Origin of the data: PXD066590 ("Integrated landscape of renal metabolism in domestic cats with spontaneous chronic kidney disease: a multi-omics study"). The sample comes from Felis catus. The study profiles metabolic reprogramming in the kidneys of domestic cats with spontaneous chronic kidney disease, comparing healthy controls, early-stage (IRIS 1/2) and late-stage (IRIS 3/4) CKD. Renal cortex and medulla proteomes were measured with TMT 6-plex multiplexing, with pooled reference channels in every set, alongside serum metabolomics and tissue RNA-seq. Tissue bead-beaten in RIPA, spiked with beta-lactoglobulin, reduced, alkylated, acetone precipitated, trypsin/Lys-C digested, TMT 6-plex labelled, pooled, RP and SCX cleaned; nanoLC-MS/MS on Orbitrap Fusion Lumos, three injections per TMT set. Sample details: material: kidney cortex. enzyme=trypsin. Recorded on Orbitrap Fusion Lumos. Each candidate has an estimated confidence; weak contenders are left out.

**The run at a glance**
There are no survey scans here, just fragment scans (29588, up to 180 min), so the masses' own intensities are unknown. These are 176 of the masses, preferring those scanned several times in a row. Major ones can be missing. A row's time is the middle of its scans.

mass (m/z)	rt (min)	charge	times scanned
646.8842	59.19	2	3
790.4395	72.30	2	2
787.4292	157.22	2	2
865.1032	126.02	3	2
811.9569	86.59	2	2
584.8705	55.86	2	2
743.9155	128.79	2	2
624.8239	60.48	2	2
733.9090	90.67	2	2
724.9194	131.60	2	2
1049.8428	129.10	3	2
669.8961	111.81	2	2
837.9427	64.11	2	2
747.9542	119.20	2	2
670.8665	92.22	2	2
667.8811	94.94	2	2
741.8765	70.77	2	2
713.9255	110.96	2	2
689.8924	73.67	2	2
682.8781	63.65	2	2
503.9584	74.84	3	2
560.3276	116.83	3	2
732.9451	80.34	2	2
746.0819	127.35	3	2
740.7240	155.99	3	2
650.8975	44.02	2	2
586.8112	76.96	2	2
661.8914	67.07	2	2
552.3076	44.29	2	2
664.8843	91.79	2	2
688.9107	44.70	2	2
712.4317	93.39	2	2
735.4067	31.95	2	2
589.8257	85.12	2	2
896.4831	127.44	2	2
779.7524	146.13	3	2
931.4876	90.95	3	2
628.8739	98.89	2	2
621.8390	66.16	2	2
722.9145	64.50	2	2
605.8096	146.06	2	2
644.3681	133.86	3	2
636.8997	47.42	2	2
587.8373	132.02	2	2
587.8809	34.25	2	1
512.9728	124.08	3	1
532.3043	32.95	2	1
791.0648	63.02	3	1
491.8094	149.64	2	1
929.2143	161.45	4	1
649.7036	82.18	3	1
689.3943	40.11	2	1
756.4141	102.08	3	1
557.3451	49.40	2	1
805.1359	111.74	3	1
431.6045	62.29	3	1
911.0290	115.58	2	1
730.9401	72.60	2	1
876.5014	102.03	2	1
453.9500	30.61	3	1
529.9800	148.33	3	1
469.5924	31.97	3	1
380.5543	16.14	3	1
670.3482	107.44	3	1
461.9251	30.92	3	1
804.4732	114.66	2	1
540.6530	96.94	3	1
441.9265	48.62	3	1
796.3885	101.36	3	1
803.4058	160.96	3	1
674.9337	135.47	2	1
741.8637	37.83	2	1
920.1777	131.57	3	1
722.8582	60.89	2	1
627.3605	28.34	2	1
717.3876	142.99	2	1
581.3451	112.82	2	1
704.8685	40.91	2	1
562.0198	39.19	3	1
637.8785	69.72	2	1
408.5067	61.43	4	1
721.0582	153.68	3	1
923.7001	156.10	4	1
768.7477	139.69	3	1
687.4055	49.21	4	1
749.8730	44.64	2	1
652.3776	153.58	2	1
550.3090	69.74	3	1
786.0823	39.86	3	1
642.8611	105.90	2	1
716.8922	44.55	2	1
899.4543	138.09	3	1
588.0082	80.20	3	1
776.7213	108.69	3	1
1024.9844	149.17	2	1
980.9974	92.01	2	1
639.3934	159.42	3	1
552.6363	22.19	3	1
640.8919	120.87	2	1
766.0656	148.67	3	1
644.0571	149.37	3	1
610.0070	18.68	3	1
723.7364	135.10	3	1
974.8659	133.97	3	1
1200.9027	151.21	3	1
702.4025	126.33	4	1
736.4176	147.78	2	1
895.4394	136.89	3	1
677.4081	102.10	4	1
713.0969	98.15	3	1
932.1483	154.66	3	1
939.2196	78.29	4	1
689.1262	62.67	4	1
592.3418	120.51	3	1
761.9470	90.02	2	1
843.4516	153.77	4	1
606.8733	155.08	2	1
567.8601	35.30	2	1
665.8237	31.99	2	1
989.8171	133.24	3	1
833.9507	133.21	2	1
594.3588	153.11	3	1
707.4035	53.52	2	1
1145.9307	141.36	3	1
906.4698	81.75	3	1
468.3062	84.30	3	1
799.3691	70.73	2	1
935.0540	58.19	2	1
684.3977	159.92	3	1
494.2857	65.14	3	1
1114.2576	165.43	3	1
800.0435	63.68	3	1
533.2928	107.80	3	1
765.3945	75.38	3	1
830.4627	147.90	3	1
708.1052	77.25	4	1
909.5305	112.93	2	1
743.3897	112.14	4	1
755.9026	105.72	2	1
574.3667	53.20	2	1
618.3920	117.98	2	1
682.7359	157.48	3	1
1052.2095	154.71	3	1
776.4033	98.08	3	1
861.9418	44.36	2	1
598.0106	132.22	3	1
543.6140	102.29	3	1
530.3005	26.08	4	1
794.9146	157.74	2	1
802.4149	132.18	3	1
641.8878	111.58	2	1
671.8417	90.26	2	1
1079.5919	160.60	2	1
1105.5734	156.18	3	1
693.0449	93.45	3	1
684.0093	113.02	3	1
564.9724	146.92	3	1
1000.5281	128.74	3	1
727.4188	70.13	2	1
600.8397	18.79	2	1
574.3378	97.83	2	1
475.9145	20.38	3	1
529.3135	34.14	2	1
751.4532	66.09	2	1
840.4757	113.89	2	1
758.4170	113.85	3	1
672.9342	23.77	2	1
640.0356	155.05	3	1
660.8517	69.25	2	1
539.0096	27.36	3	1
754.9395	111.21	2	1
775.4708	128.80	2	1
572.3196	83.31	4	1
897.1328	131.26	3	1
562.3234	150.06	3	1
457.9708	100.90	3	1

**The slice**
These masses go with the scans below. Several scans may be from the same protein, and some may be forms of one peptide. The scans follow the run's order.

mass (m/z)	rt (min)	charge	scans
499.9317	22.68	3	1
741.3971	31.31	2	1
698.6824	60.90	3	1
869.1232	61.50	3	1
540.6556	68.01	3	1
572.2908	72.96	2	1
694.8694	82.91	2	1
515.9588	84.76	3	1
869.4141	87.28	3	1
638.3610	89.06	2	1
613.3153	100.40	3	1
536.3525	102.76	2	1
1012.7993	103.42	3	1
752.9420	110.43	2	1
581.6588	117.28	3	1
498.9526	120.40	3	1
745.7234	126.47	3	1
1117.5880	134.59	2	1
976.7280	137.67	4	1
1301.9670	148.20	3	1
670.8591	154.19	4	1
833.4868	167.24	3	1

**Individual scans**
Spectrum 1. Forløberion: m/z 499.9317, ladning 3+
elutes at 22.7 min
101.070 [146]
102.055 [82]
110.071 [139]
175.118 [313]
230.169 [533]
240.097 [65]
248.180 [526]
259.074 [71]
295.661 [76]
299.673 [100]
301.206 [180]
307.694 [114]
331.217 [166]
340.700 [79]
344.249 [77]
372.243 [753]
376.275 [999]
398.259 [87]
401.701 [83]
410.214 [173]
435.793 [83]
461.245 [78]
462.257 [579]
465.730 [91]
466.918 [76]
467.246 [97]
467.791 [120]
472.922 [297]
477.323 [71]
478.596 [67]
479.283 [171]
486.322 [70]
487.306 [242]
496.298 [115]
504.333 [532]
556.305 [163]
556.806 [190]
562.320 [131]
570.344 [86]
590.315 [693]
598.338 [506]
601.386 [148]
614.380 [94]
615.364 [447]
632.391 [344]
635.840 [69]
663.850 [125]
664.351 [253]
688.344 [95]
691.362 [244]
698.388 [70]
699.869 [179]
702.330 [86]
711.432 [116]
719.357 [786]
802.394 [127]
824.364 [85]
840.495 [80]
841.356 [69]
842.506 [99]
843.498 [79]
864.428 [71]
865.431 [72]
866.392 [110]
Possible sequences:
#1 (tmt)-TMQEM(ox)QQK(tmt) (very strong)
Fragment annotation: {"Q immonium": 101.070, "E immonium": 102.055, "whole tag": 230.169, "b1": 331.217, "y1": 376.275, "b2": 462.257, "precursor-CH4SO^3+": 478.596, "y2-H2O": 486.322, "y2-NH3": 487.306, "y2": 504.333, "a3": 562.320, "b3": 590.315, "y3-H2O": 614.380, "y3-NH3": 615.364, "y3": 632.391, "a4": 691.362, "b4-NH3": 702.330, "b4": 719.357, "b5-CH4SO": 802.394, "b5": 866.392}

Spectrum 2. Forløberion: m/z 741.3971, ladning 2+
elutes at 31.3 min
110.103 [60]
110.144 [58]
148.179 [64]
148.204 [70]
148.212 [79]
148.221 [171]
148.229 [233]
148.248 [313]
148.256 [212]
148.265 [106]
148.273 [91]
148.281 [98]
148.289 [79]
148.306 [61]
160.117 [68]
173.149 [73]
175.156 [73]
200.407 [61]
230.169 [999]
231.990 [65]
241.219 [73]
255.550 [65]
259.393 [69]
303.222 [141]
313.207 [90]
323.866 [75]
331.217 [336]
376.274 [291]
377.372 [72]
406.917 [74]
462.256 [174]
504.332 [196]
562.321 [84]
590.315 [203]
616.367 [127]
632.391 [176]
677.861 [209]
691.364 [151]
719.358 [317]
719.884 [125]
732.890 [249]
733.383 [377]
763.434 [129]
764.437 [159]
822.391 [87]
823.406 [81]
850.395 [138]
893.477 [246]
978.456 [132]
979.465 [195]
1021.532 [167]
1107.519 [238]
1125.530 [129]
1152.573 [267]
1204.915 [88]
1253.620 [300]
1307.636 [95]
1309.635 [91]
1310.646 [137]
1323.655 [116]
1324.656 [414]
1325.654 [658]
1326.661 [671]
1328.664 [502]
Relative to scan 1, this peptide measures about 15.99 Da lighter. Recurring here: scan 1's b1, b2, b3, b4, y1, y2 and y3. Moved by the same mass: that scan's b5 to 850.395.
Possible sequences:
#1 (tmt)-TMQEMQQK(tmt) (very strong)
Fragment annotation: {"whole tag": 230.169, "a1": 303.222, "b1": 331.217, "y1": 376.274, "b2": 462.256, "y2": 504.332, "a3": 562.321, "b3": 590.315, "y3": 632.391, "a4": 691.364, "b4": 719.358, "y4": 763.434, "b5": 850.395, "b6": 978.456}

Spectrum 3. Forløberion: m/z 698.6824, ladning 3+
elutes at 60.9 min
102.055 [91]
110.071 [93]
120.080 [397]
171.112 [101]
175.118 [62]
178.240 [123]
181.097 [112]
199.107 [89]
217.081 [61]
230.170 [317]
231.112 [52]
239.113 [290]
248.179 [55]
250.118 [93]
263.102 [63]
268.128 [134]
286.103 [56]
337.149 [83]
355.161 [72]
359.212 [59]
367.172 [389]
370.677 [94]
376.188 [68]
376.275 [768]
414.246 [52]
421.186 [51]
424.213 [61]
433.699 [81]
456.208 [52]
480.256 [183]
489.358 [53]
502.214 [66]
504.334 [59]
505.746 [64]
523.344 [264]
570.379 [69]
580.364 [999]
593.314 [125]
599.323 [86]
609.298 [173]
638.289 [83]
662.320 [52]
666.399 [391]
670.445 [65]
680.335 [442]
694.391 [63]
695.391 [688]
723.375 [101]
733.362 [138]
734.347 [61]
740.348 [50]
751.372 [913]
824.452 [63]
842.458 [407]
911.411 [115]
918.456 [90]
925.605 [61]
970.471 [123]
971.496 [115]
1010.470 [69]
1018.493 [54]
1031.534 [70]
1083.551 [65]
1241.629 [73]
Possible sequences:
#1 THQIEAAPTSSEFDGFK(tmt) (very strong)
Fragment annotation: {"E immonium": 102.055, "H immonium": 110.071, "F immonium": 120.080, "int. PT-CO": 171.112, "int. PT-H2O": 181.097, "int. PT": 199.107, "int. SE": 217.081, "whole tag": 230.170, "b2": 239.113, "int. FD": 263.102, "b3": 367.172, "b7^2+": 376.188, "y1": 376.275, "b4": 480.256, "int. PTSSE": 502.214, "y2": 523.344, "y3": 580.364, "b5": 609.298, "b6-H2O": 662.320, "b6": 680.335, "y4": 695.391, "a7": 723.375, "b7-H2O": 733.362, "b7-NH3": 734.347, "b7": 751.372, "y5-H2O": 824.452, "y5": 842.458, "y6": 971.496, "b10-H2O": 1018.493}

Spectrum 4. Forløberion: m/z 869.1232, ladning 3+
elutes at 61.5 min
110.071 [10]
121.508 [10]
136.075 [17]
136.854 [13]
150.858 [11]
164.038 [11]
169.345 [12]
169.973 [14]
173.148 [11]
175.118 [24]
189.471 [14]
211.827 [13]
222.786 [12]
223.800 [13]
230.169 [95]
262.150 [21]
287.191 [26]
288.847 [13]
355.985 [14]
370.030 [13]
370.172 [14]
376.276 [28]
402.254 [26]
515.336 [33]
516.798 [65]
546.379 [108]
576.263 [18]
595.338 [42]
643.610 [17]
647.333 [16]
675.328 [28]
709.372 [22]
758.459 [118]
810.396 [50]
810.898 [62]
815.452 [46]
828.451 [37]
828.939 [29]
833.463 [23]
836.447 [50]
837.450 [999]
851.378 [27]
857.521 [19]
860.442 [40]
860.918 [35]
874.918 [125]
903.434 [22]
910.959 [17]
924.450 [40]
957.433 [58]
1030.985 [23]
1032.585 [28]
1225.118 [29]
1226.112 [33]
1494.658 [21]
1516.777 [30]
Possible sequences:
#1 (tmt)-DC(cam)AVK(tmt)PC(cam)QSDEVPDGIK(tmt) (very strong)
Fragment annotation: {"whole tag": 230.169, "y1": 376.276, "b5^2+": 516.798, "y3": 546.379, "b3": 576.263, "a4": 647.333, "b4": 675.328, "b8^2+": 709.372, "y5": 758.459, "b10^2+": 810.396, "b10^2+ iso1": 810.898, "y6": 857.521, "b11^2+": 874.918, "b12^2+": 924.450, "b5": 1032.585}

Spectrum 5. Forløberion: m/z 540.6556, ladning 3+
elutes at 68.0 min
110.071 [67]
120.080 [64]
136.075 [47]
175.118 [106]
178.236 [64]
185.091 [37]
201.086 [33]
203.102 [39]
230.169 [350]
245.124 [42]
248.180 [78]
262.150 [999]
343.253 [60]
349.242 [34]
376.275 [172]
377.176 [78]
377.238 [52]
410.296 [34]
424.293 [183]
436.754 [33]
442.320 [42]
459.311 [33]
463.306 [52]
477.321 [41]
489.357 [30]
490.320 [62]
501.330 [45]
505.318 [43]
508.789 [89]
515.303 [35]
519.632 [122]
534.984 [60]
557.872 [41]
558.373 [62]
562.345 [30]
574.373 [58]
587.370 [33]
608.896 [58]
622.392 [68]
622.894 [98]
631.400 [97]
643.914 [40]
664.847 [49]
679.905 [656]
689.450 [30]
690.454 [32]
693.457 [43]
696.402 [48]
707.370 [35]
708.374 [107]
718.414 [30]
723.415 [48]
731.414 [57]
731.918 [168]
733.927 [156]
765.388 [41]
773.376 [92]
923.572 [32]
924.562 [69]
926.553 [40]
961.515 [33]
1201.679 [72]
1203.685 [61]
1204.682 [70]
Possible sequences:
#1 (tmt)-FLK(tmt)PGLEN(deam)SR (very strong)
Fragment annotation: {"F immonium": 120.080, "y1": 175.118, "whole tag": 230.169, "y2-NH3": 245.124, "y2": 262.150, "a1": 349.242, "y3": 377.176, "b1": 377.238, "b3^2+": 424.293, "b2": 490.320, "b5^2+": 501.330, "precursor-NH3^3+": 534.984, "b6^2+": 557.872, "b7^2+": 622.392, "b7^2+ iso1": 622.894, "b8^2+": 679.905, "b9^2+": 723.415, "y7": 773.376}

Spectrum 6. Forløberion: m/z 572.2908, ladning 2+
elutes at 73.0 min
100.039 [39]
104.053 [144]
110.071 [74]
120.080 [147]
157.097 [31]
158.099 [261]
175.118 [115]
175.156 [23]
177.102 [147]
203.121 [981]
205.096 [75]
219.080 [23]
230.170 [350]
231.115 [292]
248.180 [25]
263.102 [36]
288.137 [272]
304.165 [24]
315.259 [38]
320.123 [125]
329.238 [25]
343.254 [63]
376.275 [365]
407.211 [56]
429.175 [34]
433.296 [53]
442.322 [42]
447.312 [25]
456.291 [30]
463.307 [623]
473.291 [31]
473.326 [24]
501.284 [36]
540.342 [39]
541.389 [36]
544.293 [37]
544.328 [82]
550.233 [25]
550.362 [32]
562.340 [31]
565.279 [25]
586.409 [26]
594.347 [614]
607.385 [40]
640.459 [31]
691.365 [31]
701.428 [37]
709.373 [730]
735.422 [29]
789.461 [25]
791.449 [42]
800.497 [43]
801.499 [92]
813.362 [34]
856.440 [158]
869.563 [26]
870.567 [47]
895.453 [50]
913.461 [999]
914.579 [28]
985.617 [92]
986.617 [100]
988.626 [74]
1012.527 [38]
Possible sequences:
#1 MVGFDMSK(tmt) (very strong)
Fragment annotation: {"M immonium": 104.053, "F immonium": 120.080, "int. VG": 157.097, "int. GF-CO": 177.102, "a2": 203.121, "int. GF": 205.096, "int. MS": 219.080, "whole tag": 230.170, "b2": 231.115, "int. FD": 263.102, "b3": 288.137, "int. VGF": 304.165, "int. GFD": 320.123, "y1": 376.275, "y2": 463.307, "b5": 550.233, "y3": 594.347, "y4-H2O": 691.365, "y4": 709.373, "y5": 856.440, "y6-H2O": 895.453, "y6": 913.461, "y7": 1012.527}

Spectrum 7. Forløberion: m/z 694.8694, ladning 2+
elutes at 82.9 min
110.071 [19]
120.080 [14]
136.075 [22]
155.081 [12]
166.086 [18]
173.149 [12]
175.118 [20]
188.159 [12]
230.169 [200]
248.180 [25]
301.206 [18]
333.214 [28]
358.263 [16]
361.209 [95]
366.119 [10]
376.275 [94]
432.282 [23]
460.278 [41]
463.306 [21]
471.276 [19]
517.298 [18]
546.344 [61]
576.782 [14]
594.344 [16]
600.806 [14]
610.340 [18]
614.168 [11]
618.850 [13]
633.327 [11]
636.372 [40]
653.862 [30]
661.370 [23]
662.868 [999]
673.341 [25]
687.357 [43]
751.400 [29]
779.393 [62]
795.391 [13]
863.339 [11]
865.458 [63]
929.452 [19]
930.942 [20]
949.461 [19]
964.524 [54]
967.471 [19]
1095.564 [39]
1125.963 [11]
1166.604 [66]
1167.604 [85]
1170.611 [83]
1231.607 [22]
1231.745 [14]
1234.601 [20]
Possible sequences:
#1 (tmt)-MVGFDM(ox)SK(tmt) (very strong)
Fragment annotation: {"F immonium": 120.080, "whole tag": 230.169, "a1": 333.214, "y1-H2O": 358.263, "b1": 361.209, "y1": 376.275, "a2": 432.282, "b2": 460.278, "y2": 463.306, "b3": 517.298, "y3-CH4SO": 546.344, "y3": 610.340, "y4-CH4SO": 661.370, "precursor-CH4SO^2+": 662.868, "a5": 751.400, "b5": 779.393, "y6-CH4SO": 865.458, "y6": 929.452, "b7-CH4SO": 949.461, "y7-CH4SO": 964.524}

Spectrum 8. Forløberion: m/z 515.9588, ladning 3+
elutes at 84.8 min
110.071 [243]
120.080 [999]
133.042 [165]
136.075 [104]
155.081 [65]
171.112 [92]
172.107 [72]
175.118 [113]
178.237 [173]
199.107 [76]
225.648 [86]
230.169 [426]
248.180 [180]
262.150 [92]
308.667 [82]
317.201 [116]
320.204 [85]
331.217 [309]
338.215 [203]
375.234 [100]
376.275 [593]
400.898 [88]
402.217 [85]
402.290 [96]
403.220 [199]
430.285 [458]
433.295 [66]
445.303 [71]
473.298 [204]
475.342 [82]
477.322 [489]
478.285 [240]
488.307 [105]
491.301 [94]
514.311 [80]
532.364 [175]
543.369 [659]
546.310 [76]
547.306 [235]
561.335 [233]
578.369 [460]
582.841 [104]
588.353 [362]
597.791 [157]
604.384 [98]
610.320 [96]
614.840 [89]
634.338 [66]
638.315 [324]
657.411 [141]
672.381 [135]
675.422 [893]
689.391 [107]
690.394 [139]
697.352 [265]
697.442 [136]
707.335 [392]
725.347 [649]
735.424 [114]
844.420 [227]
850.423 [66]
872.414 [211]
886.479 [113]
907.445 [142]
Possible sequences:
#1 (tmt)-SLLPGC(cam)QSVISR (very strong)
Fragment annotation: {"C(cam) immonium": 133.042, "y1": 175.118, "whole tag": 230.169, "y2": 262.150, "b1": 317.201, "y3": 375.234, "a2": 402.290, "b2": 430.285, "b3": 543.369, "y5": 561.335, "y6": 689.391, "b5": 697.442}

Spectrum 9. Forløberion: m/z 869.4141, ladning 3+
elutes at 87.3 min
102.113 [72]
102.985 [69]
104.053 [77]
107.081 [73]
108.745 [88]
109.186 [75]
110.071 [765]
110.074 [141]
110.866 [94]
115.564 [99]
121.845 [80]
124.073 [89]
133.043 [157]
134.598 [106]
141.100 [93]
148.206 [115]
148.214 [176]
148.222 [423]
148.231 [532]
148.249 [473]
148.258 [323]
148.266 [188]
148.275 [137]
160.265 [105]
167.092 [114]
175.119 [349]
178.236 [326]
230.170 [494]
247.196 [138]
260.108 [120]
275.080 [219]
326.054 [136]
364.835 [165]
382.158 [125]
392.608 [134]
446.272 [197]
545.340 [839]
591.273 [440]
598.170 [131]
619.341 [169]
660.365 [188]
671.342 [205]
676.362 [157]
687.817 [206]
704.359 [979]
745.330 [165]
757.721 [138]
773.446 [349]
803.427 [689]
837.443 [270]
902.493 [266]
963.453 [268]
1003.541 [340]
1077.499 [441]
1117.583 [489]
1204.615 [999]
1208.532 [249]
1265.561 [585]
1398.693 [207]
Possible sequences:
#1 (tmt)-NSC(cam)IVC(cam)NMGHSNTEIDVASLR (very strong)
Fragment annotation: {"M immonium": 104.053, "H immonium": 110.071, "C(cam) immonium": 133.043, "y1": 175.119, "whole tag": 230.170, "int. VC(cam)": 260.108, "int. C(cam)N": 275.080, "y4": 446.272, "y5": 545.340, "b3": 591.273, "y6": 660.365, "y12^2+": 671.342, "a4": 676.362, "b4": 704.359, "b11^2+": 745.330, "y7": 773.446, "b5": 803.427, "y8": 902.493, "b6": 963.453, "y9": 1003.541, "b7": 1077.499, "y10": 1117.583, "y11": 1204.615, "b8": 1208.532, "b9": 1265.561, "y13": 1398.693}

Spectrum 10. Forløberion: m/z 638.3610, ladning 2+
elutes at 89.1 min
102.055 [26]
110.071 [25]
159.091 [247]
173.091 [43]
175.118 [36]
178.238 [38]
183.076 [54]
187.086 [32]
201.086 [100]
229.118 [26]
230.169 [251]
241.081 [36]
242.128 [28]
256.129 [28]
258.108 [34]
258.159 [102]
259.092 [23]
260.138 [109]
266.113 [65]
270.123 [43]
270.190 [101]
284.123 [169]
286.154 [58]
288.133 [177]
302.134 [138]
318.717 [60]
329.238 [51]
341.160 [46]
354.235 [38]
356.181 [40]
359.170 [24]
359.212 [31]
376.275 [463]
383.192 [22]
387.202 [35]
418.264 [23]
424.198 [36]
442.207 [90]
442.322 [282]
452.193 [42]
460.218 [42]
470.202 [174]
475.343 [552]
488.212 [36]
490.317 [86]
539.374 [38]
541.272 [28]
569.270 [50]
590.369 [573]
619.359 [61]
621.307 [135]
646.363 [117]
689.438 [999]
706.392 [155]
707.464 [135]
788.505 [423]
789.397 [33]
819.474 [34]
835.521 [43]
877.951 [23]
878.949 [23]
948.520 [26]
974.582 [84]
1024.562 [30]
Possible sequences:
#1 EATWVVDVK(tmt) (very strong)
Fragment annotation: {"a1": 102.055, "W immonium": 159.091, "a2": 173.091, "b2-H2O": 183.076, "b2": 201.086, "whole tag": 230.169, "int. WV-CO": 258.159, "int. TW-CO": 260.138, "int. TW-H2O": 270.123, "b3-H2O": 284.123, "int. WV": 286.154, "int. TW": 288.133, "b3": 302.134, "int. ATW-H2O": 341.160, "int. ATW": 359.170, "y1": 376.275, "int. TWV": 387.202, "a4": 460.218, "b4-H2O": 470.202, "y2": 475.343, "b4": 488.212, "b5-H2O": 569.270, "y3": 590.369, "y4": 689.438, "y5": 788.505, "y6": 974.582}

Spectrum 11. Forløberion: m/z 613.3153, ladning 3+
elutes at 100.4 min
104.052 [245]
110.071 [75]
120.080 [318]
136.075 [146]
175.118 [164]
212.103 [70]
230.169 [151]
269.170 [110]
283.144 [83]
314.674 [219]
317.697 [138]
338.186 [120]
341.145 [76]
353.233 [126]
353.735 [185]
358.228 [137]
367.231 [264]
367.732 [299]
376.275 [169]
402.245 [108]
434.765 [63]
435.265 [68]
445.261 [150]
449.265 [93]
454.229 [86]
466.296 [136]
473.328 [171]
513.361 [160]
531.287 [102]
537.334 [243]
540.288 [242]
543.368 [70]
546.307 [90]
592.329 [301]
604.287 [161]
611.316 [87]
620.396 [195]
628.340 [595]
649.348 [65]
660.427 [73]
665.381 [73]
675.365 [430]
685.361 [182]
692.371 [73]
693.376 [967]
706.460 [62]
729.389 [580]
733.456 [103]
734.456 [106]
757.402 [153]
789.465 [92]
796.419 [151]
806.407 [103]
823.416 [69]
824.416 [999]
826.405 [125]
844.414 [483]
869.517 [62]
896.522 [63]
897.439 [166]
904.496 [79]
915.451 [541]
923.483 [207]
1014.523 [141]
Possible sequences:
#1 (tmt)-QSFTMVADTPENLR (very strong)
Fragment annotation: {"M immonium": 104.052, "F immonium": 120.080, "y1": 175.118, "whole tag": 230.169, "y5^2+": 314.674, "int. PEN": 341.145, "b1": 358.228, "y3": 402.245, "b2": 445.261, "int. PENL": 454.229, "y4": 531.287, "b3": 592.329, "y5-NH3": 611.316, "y5": 628.340, "a4": 665.381, "b4-H2O": 675.365, "b4": 693.376, "y6": 729.389, "a5": 796.419, "b5-H2O": 806.407, "b5": 824.416, "y7-H2O": 826.405, "y7": 844.414, "y8-H2O": 897.439, "y8": 915.451, "b6": 923.483, "y9": 1014.523}

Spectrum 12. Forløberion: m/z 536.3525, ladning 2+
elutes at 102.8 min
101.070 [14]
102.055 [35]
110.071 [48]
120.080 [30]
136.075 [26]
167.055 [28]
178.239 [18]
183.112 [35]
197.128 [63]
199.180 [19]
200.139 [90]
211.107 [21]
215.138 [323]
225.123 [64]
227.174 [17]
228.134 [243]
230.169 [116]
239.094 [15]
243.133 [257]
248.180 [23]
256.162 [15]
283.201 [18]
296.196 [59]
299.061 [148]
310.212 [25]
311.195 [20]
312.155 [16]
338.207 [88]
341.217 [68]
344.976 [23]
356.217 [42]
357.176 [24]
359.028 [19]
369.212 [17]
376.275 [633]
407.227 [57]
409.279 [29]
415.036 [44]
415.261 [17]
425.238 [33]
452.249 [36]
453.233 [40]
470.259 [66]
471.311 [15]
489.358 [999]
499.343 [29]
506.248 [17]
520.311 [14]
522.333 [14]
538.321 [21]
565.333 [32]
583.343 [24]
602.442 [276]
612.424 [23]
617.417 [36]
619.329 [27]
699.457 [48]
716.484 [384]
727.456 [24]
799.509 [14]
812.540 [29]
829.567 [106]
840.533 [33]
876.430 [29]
Possible sequences:
#1 ELLNIIK(tmt) (strong)
Fragment annotation: {"a1": 102.055, "int. LL-CO": 199.180, "int. LN-CO": 200.139, "a2": 215.138, "b2-H2O": 225.123, "int. LL": 227.174, "int. LN": 228.134, "whole tag": 230.169, "b2": 243.133, "b3-H2O": 338.207, "int. LLN": 341.217, "b3": 356.217, "y1": 376.275, "b4-H2O": 452.249, "b4-NH3": 453.233, "b4": 470.259, "y2": 489.358, "b5-H2O": 565.333, "b5": 583.343, "y3": 602.442, "y4-NH3": 699.457, "y4": 716.484, "y5-NH3": 812.540, "y5": 829.567}

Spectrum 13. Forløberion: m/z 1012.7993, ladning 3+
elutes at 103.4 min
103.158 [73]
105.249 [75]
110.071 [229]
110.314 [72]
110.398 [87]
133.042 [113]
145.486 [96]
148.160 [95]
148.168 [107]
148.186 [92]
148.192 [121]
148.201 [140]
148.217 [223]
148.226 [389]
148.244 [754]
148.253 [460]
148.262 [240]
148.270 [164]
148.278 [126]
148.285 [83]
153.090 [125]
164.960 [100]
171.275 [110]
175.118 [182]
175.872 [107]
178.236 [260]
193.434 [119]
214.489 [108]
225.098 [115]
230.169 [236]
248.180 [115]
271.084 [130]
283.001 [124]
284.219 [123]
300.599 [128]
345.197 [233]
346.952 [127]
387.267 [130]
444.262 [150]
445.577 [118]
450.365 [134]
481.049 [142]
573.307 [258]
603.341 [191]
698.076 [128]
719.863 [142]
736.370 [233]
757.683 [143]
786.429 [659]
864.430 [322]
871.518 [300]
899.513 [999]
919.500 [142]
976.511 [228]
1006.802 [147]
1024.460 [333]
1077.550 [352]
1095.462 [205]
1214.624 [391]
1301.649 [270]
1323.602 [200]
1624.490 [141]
Possible sequences:
#1 (tmt)-DVEYQC(cam)IADNC(cam)HSHTEMISEVLR via the M+1 peak (strong)
Fragment annotation: {"H immonium": 110.071, "C(cam) immonium": 133.042, "y1": 175.118, "whole tag": 230.169, "b1": 345.197, "y3": 387.267, "b2": 444.262, "b3": 573.307, "y5": 603.341, "y12^2+": 719.863, "b4": 736.370, "b5": 864.430, "y8": 976.511, "precursor-NH3^3+": 1006.802, "b6": 1024.460, "y9": 1077.550, "y10": 1214.624, "y11": 1301.649, "b9": 1323.602}

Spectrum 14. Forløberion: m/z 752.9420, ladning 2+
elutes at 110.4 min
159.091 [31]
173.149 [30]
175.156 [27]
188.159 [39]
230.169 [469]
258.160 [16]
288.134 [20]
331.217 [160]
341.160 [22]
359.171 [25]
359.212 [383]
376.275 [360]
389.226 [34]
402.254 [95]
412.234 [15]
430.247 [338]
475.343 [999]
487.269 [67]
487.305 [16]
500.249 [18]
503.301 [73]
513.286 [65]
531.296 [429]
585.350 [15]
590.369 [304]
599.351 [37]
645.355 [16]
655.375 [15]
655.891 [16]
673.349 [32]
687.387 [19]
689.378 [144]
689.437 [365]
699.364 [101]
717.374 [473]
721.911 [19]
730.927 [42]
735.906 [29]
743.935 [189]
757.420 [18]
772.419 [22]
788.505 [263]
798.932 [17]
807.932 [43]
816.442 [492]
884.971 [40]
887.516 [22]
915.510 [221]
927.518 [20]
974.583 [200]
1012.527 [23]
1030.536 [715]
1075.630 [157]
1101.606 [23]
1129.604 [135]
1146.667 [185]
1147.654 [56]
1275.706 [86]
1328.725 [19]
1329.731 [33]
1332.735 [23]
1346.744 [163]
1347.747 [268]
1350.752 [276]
Compared with scan 10, this peptide measures about 229.16 Da heavier. The peaks in common include that scan's y1, y2, y3, y4, y5 and y6. Shifted by that mass: scan 10's b2 to 430.247, b3 to 531.296, b4 to 717.374.
Possible sequences:
#1 (tmt)-EATWVVDVK(tmt) (very strong)
Fragment annotation: {"W immonium": 159.091, "whole tag": 230.169, "int. TW": 288.134, "a1": 331.217, "int. ATW-H2O": 341.160, "int. ATW": 359.171, "b1": 359.212, "y1": 376.275, "a2": 402.254, "b2-H2O": 412.234, "b2": 430.247, "y2": 475.343, "int. WVVD": 500.249, "a3": 503.301, "b3-H2O": 513.286, "b3": 531.296, "y3": 590.369, "a4": 689.378, "y4": 689.437, "b4-H2O": 699.364, "b4": 717.374, "precursor-H2O^2+": 743.935, "y5": 788.505, "b5": 816.442, "a6": 887.516, "b6": 915.510, "y6": 974.583, "b7-H2O": 1012.527, "b7": 1030.536, "y7": 1075.630, "a8": 1101.606, "b8": 1129.604, "y8": 1146.667}

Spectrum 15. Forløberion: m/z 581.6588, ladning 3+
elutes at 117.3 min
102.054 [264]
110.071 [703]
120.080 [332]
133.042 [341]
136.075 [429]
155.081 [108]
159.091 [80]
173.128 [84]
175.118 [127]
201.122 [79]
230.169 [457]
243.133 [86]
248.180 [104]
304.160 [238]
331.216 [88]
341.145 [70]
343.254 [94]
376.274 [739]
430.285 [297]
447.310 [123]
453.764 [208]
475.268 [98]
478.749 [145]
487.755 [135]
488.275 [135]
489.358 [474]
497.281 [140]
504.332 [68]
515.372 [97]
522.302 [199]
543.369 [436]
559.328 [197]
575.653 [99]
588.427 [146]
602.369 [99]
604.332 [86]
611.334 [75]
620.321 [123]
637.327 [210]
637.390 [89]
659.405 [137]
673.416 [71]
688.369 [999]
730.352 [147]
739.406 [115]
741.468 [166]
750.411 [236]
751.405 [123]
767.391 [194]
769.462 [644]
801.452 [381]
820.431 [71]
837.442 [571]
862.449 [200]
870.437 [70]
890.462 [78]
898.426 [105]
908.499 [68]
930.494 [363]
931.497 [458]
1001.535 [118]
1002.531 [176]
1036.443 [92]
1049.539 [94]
Possible sequences:
#1 (tmt)-ISLPEHSIDFISR (very strong)
Fragment annotation: {"E immonium": 102.054, "H immonium": 110.071, "F immonium": 120.080, "y1": 175.118, "whole tag": 230.169, "b1": 343.254, "b2": 430.285, "b6^2+": 453.764, "y8-H2O^2+": 478.749, "y8^2+": 487.755, "b7-H2O^2+": 488.275, "b7^2+": 497.281, "a3": 515.372, "y4": 522.302, "b3": 543.369, "precursor-H2O^3+": 575.653, "b9^2+": 611.334, "y5": 637.327, "a5": 741.468, "y6": 750.411, "b5": 769.462, "y7": 837.442}

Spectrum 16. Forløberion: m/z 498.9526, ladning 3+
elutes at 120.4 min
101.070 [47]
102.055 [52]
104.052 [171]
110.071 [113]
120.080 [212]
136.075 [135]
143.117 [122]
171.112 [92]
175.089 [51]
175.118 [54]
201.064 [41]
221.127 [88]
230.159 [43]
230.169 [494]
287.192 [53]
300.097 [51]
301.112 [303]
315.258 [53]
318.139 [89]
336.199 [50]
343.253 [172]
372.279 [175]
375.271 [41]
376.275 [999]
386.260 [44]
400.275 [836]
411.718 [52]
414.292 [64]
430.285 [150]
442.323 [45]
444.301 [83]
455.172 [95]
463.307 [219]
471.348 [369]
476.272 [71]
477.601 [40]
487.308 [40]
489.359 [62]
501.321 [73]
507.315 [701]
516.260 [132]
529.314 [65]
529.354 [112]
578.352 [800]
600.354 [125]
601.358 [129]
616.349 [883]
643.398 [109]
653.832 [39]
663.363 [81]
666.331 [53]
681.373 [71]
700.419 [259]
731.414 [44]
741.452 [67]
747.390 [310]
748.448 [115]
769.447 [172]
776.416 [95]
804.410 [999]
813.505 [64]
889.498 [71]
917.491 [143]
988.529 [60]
Possible sequences:
#1 (tmt)-ITGN(deam)MGLAMK(tmt) (very strong)
Fragment annotation: {"M immonium": 104.052, "int. GL-CO": 143.117, "int. GL": 171.112, "whole tag": 230.169, "a1": 315.258, "b1": 343.253, "y1": 376.275, "b2": 444.301, "b3": 501.321, "y2": 507.315, "y3": 578.352, "b4": 616.349, "b5": 747.390, "a6": 776.416, "b6": 804.410, "a7": 889.498, "b7": 917.491, "b8": 988.529}

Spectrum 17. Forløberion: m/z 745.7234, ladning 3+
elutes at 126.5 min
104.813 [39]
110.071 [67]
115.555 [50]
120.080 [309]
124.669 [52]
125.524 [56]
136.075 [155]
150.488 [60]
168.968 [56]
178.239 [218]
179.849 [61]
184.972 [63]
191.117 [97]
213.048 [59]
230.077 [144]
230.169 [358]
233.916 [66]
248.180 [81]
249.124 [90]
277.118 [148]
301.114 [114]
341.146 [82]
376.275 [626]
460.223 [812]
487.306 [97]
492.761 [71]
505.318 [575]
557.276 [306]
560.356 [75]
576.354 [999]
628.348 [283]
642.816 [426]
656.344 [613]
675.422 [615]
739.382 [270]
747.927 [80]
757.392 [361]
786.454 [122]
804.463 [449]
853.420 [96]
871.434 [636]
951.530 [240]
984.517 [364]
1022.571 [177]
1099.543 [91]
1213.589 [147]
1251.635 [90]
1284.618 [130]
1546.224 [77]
Possible sequences:
#1 (tmt)-DDPVTNLN(deam)NAFEVAEK(tmt) (strong)
#2 (tmt)-DDPVTNLNN(deam)AFEVAEK(tmt) (very weak)
These differ only in where the modification sits.
Fragment annotation (best match): {"F immonium": 120.080, "int. N(deam)N": 230.077, "whole tag": 230.169, "int. FE-CO": 249.124, "int. FE": 277.118, "int. N(deam)NA": 301.114, "y1": 376.275, "b2": 460.223, "y2-H2O": 487.306, "y2": 505.318, "b3": 557.276, "y3": 576.354, "a4": 628.348, "b4": 656.344, "y4": 675.422, "b5-H2O": 739.382, "b5": 757.392, "y5-H2O": 786.454, "y5": 804.463, "b6-H2O": 853.420, "b6": 871.434, "y6": 951.530, "b7": 984.517, "y7": 1022.571, "b8": 1099.543, "b9": 1213.589, "y9": 1251.635, "b10": 1284.618}

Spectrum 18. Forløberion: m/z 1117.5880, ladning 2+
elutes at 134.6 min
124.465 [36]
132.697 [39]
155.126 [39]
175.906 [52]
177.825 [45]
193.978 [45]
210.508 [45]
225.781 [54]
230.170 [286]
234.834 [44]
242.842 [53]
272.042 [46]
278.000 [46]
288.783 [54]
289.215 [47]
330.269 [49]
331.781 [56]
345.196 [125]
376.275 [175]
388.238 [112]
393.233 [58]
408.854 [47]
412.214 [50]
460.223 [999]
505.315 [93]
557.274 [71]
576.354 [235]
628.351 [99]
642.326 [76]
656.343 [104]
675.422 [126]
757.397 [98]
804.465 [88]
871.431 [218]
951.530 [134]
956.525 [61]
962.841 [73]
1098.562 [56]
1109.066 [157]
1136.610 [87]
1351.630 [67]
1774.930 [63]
Relative to scan 17, the neutral mass is about 0.99 Da lighter. Recurring here: scan 17's b5, b6, y1, y2, y3, y4, y5 and y6. Moved by the same mass: that scan's b8 to 1098.562.
Possible sequences:
#1 (tmt)-DDPVTNLNNAFEVAEK(tmt) (very strong)
Fragment annotation: {"whole tag": 230.170, "b1": 345.196, "y1": 376.275, "b2": 460.223, "y2": 505.315, "b3": 557.274, "y3": 576.354, "a4": 628.351, "b4": 656.343, "y4": 675.422, "b5": 757.397, "y5": 804.465, "b6": 871.431, "y6": 951.530, "b8": 1098.562, "precursor-NH3^2+": 1109.066, "y8": 1136.610}

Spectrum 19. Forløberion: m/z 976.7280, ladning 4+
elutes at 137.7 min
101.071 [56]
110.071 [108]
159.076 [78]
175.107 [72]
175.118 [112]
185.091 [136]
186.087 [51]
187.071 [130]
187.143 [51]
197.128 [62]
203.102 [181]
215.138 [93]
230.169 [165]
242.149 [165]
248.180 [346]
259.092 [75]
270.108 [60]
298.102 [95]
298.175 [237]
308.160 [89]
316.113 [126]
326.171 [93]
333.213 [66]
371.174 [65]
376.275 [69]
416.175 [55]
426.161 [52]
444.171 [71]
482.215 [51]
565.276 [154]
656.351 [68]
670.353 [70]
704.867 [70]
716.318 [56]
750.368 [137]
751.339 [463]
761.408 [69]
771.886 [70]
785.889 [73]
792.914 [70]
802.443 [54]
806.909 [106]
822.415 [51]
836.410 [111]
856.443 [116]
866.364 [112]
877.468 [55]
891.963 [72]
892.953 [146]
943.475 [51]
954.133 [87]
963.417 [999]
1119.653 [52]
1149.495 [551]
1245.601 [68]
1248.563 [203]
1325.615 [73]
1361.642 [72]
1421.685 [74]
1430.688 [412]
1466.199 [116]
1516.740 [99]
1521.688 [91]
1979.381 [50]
Possible sequences:
#1 (tmt)-TTIQGEEITAPIC(cam)ISPTGFHC(cam)LVWPDGEMSTAR (strong)
Fragment annotation: {"Q immonium": 101.071, "H immonium": 110.071, "y1": 175.118, "whole tag": 230.169, "int. PDG": 270.108, "int. GEE-H2O": 298.102, "int. ISP": 298.175, "int. GEE": 316.113, "int. PIC(cam)": 371.174, "int. QGEE": 444.171, "y9^2+": 482.215, "y5": 565.276, "y7": 751.339, "y8": 866.364, "y9": 963.417, "y10": 1149.495, "y11": 1248.563, "y12": 1361.642, "y13": 1521.688}

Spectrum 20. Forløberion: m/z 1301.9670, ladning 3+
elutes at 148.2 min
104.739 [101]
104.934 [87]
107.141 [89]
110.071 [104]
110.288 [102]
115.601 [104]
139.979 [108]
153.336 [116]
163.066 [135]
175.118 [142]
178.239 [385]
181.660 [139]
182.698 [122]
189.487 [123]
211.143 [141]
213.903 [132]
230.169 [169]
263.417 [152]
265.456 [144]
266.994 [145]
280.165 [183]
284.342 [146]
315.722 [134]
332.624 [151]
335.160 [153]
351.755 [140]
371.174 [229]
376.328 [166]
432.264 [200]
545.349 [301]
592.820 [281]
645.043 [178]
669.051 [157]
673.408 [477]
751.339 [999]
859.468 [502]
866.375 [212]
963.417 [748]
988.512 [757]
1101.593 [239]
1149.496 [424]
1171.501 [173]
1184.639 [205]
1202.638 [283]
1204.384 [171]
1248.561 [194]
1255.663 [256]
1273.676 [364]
The same neutral mass as scan 19, in a different charge state, but 11 min later. The peaks in common include that scan's y1, y7, y8, y9, y10 and y11.
Possible sequences:
#1 (tmt)-TTIQGEEITAPIC(cam)ISPTGFHC(cam)LVWPDGEMSTAR (strong)
Fragment annotation: {"H immonium": 110.071, "y1": 175.118, "int. PI": 211.143, "whole tag": 230.169, "int. PIC(cam)": 371.174, "b2": 432.264, "b3": 545.349, "b4": 673.408, "y7": 751.339, "b6": 859.468, "y8": 866.375, "y9": 963.417, "b7": 988.512, "b8": 1101.593, "y10": 1149.496, "b9-H2O": 1184.639, "b9": 1202.638, "y11": 1248.561, "b10-H2O": 1255.663, "b10": 1273.676}

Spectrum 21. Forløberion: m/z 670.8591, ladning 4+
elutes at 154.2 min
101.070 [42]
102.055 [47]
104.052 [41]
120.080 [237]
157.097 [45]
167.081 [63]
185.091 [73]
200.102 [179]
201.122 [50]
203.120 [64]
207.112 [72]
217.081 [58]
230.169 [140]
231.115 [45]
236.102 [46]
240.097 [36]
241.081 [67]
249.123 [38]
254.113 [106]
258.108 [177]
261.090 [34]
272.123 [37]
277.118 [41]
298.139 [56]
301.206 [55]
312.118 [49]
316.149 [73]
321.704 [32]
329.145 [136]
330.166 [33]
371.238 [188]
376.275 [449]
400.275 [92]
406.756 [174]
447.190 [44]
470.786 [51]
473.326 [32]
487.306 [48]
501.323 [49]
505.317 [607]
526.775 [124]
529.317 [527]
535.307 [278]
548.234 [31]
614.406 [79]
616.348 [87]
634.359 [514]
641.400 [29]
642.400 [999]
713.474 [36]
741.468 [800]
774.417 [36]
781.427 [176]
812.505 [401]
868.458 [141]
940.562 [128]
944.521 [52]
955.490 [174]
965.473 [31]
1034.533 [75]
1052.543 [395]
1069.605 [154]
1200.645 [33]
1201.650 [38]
Possible sequences:
#1 (tmt)-AVEIVAQEMVTDLPSSFEEK(tmt) (very strong)
Fragment annotation: {"Q immonium": 101.070, "E immonium": 102.055, "M immonium": 104.052, "F immonium": 120.080, "int. PS-CO": 157.097, "int. PS-H2O": 167.081, "int. PS": 185.091, "int. AQ": 200.102, "int. VT": 201.122, "int. MV-CO": 203.120, "int. TD": 217.081, "whole tag": 230.169, "int. MV": 231.115, "int. QE-H2O": 240.097, "int. FE-CO": 249.123, "int. PSS-H2O": 254.113, "int. QE": 258.108, "int. EM": 261.090, "int. PSS": 272.123, "int. FE": 277.118, "int. VTD-H2O": 298.139, "b1": 301.206, "int. VTD": 316.149, "int. AQE": 329.145, "int. TDL": 330.166, "y1": 376.275, "b2": 400.275, "int. MVTD": 447.190, "y2-H2O": 487.306, "a3": 501.323, "y2": 505.317, "y7^2+": 526.775, "b3": 529.317, "int. PSSFE": 548.234, "a4": 614.406, "y3-H2O": 616.348, "y3": 634.359, "b4": 642.400, "a5": 713.474, "b5": 741.468, "y4": 781.427, "b6": 812.505, "y5": 868.458, "b7": 940.562, "y6": 955.490, "y7-H2O": 1034.533, "y7": 1052.543, "b8": 1069.605, "b9": 1200.645, "b9 iso1": 1201.650}

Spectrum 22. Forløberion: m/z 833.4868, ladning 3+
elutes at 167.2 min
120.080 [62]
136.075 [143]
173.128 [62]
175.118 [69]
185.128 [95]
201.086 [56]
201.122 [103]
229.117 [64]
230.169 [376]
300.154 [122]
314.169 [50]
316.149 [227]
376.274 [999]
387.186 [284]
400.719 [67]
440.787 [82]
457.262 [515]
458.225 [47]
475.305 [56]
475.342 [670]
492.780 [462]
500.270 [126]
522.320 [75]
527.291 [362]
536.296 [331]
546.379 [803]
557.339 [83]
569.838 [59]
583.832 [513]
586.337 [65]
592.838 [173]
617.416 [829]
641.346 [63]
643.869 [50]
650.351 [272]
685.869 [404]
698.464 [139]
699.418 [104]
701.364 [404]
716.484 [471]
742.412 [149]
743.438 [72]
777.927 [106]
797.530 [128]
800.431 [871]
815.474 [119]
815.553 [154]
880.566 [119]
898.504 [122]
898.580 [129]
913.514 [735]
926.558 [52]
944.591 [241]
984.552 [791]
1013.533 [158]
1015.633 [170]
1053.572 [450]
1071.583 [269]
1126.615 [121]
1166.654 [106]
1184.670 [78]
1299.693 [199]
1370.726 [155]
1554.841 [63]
Possible sequences:
#1 (tmt)-QLDDVLASIDALAEVVAAVK(tmt) (very strong)
Fragment annotation: {"int. SI-CO": 173.128, "int. LA": 185.128, "int. AE": 201.086, "int. SI": 201.122, "int. LD": 229.117, "whole tag": 230.169, "int. IDA": 300.154, "int. LAE": 314.169, "int. SID": 316.149, "y1": 376.274, "int. ASID": 387.186, "y2": 475.342, "y3": 546.379, "b3": 586.337, "y4": 617.416, "b4": 701.364, "y5": 716.484, "b5": 800.431, "y6": 815.553, "b6": 913.514, "y7": 944.591, "b7": 984.552, "y8": 1015.633, "b8-H2O": 1053.572, "b8": 1071.583, "b9-H2O": 1166.654, "b9": 1184.670, "b10": 1299.693, "b11": 1370.726, "b13": 1554.841}
Looks chimeric with: (tmt)-LLLEVTYEAILDGGINPATLR, 3+, precursor 834.15. Ions: y1 175.118, y5 557.339, b4 698.464, b5 797.530, y9 898.504, b6 898.580, y10 1013.533, y11 1126.615

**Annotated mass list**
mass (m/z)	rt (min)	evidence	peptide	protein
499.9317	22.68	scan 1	(tmt)-TMQEM(ox)QQK(tmt)	ACTN4
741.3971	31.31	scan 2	(tmt)-TMQEMQQK(tmt)	ACTN4
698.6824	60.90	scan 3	THQIEAAPTSSEFDGFK(tmt)	SCP2
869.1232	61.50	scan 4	(tmt)-DC(cam)AVK(tmt)PC(cam)QSDEVPDGIK(tmt)	ERO1A
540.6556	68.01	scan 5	(tmt)-FLK(tmt)PGLEN(deam)SR	SCP2
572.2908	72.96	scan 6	MVGFDMSK(tmt)	SCP2
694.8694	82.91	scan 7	(tmt)-MVGFDM(ox)SK(tmt)	SCP2
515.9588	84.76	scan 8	(tmt)-SLLPGC(cam)QSVISR	ETHE1
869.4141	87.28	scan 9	(tmt)-NSC(cam)IVC(cam)NMGHSNTEIDVASLR	AHCYL2
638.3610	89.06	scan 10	EATWVVDVK(tmt)	SCP2
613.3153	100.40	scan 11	(tmt)-QSFTMVADTPENLR	LASP1
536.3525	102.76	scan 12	ELLNIIK(tmt)	HAO2
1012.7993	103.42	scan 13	(tmt)-DVEYQC(cam)IADNC(cam)HSHTEMISEVLR via the M+1 peak	PECAM1
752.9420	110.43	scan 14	(tmt)-EATWVVDVK(tmt)	SCP2
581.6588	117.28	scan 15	(tmt)-ISLPEHSIDFISR	SERHL2
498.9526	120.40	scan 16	(tmt)-ITGN(deam)MGLAMK(tmt)	SCP2
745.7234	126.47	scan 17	(tmt)-DDPVTNLN(deam)NAFEVAEK(tmt) (site uncertain)	ACTN4
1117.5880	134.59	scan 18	(tmt)-DDPVTNLNNAFEVAEK(tmt)	ACTN4
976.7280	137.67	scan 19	(tmt)-TTIQGEEITAPIC(cam)ISPTGFHC(cam)LVWPDGEMSTAR	HAO2
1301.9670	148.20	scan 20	(tmt)-TTIQGEEITAPIC(cam)ISPTGFHC(cam)LVWPDGEMSTAR	HAO2
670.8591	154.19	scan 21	(tmt)-AVEIVAQEMVTDLPSSFEEK(tmt)	SCP2
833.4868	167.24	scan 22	(tmt)-QLDDVLASIDALAEVVAAVK(tmt)	HAO2

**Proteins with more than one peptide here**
- Scans 1, 2, 17 and 18: 2 peptides of Actinin alpha 4 (ACTN4, A0ABI8AA22). These scans cover residues 331-346 and 437-444 of its 1078 residues.
- Scans 3, 5, 6, 7, 10, 14, 16 and 21: 6 peptides of Sterol carrier protein 2 (SCP2, A0ABI7ZBT2). These scans cover residues 38-47, 269-288, 293-300, 431-447, 486-494 and 540-549 of its 562 residues.
- Scans 12, 19, 20 and 22: 3 peptides of FMN hydroxy acid dehydrogenase domain-containing protein (HAO2, A0ABI8A0C7). These scans cover residues 85-117, 275-294 and 342-348 of its 376 residues.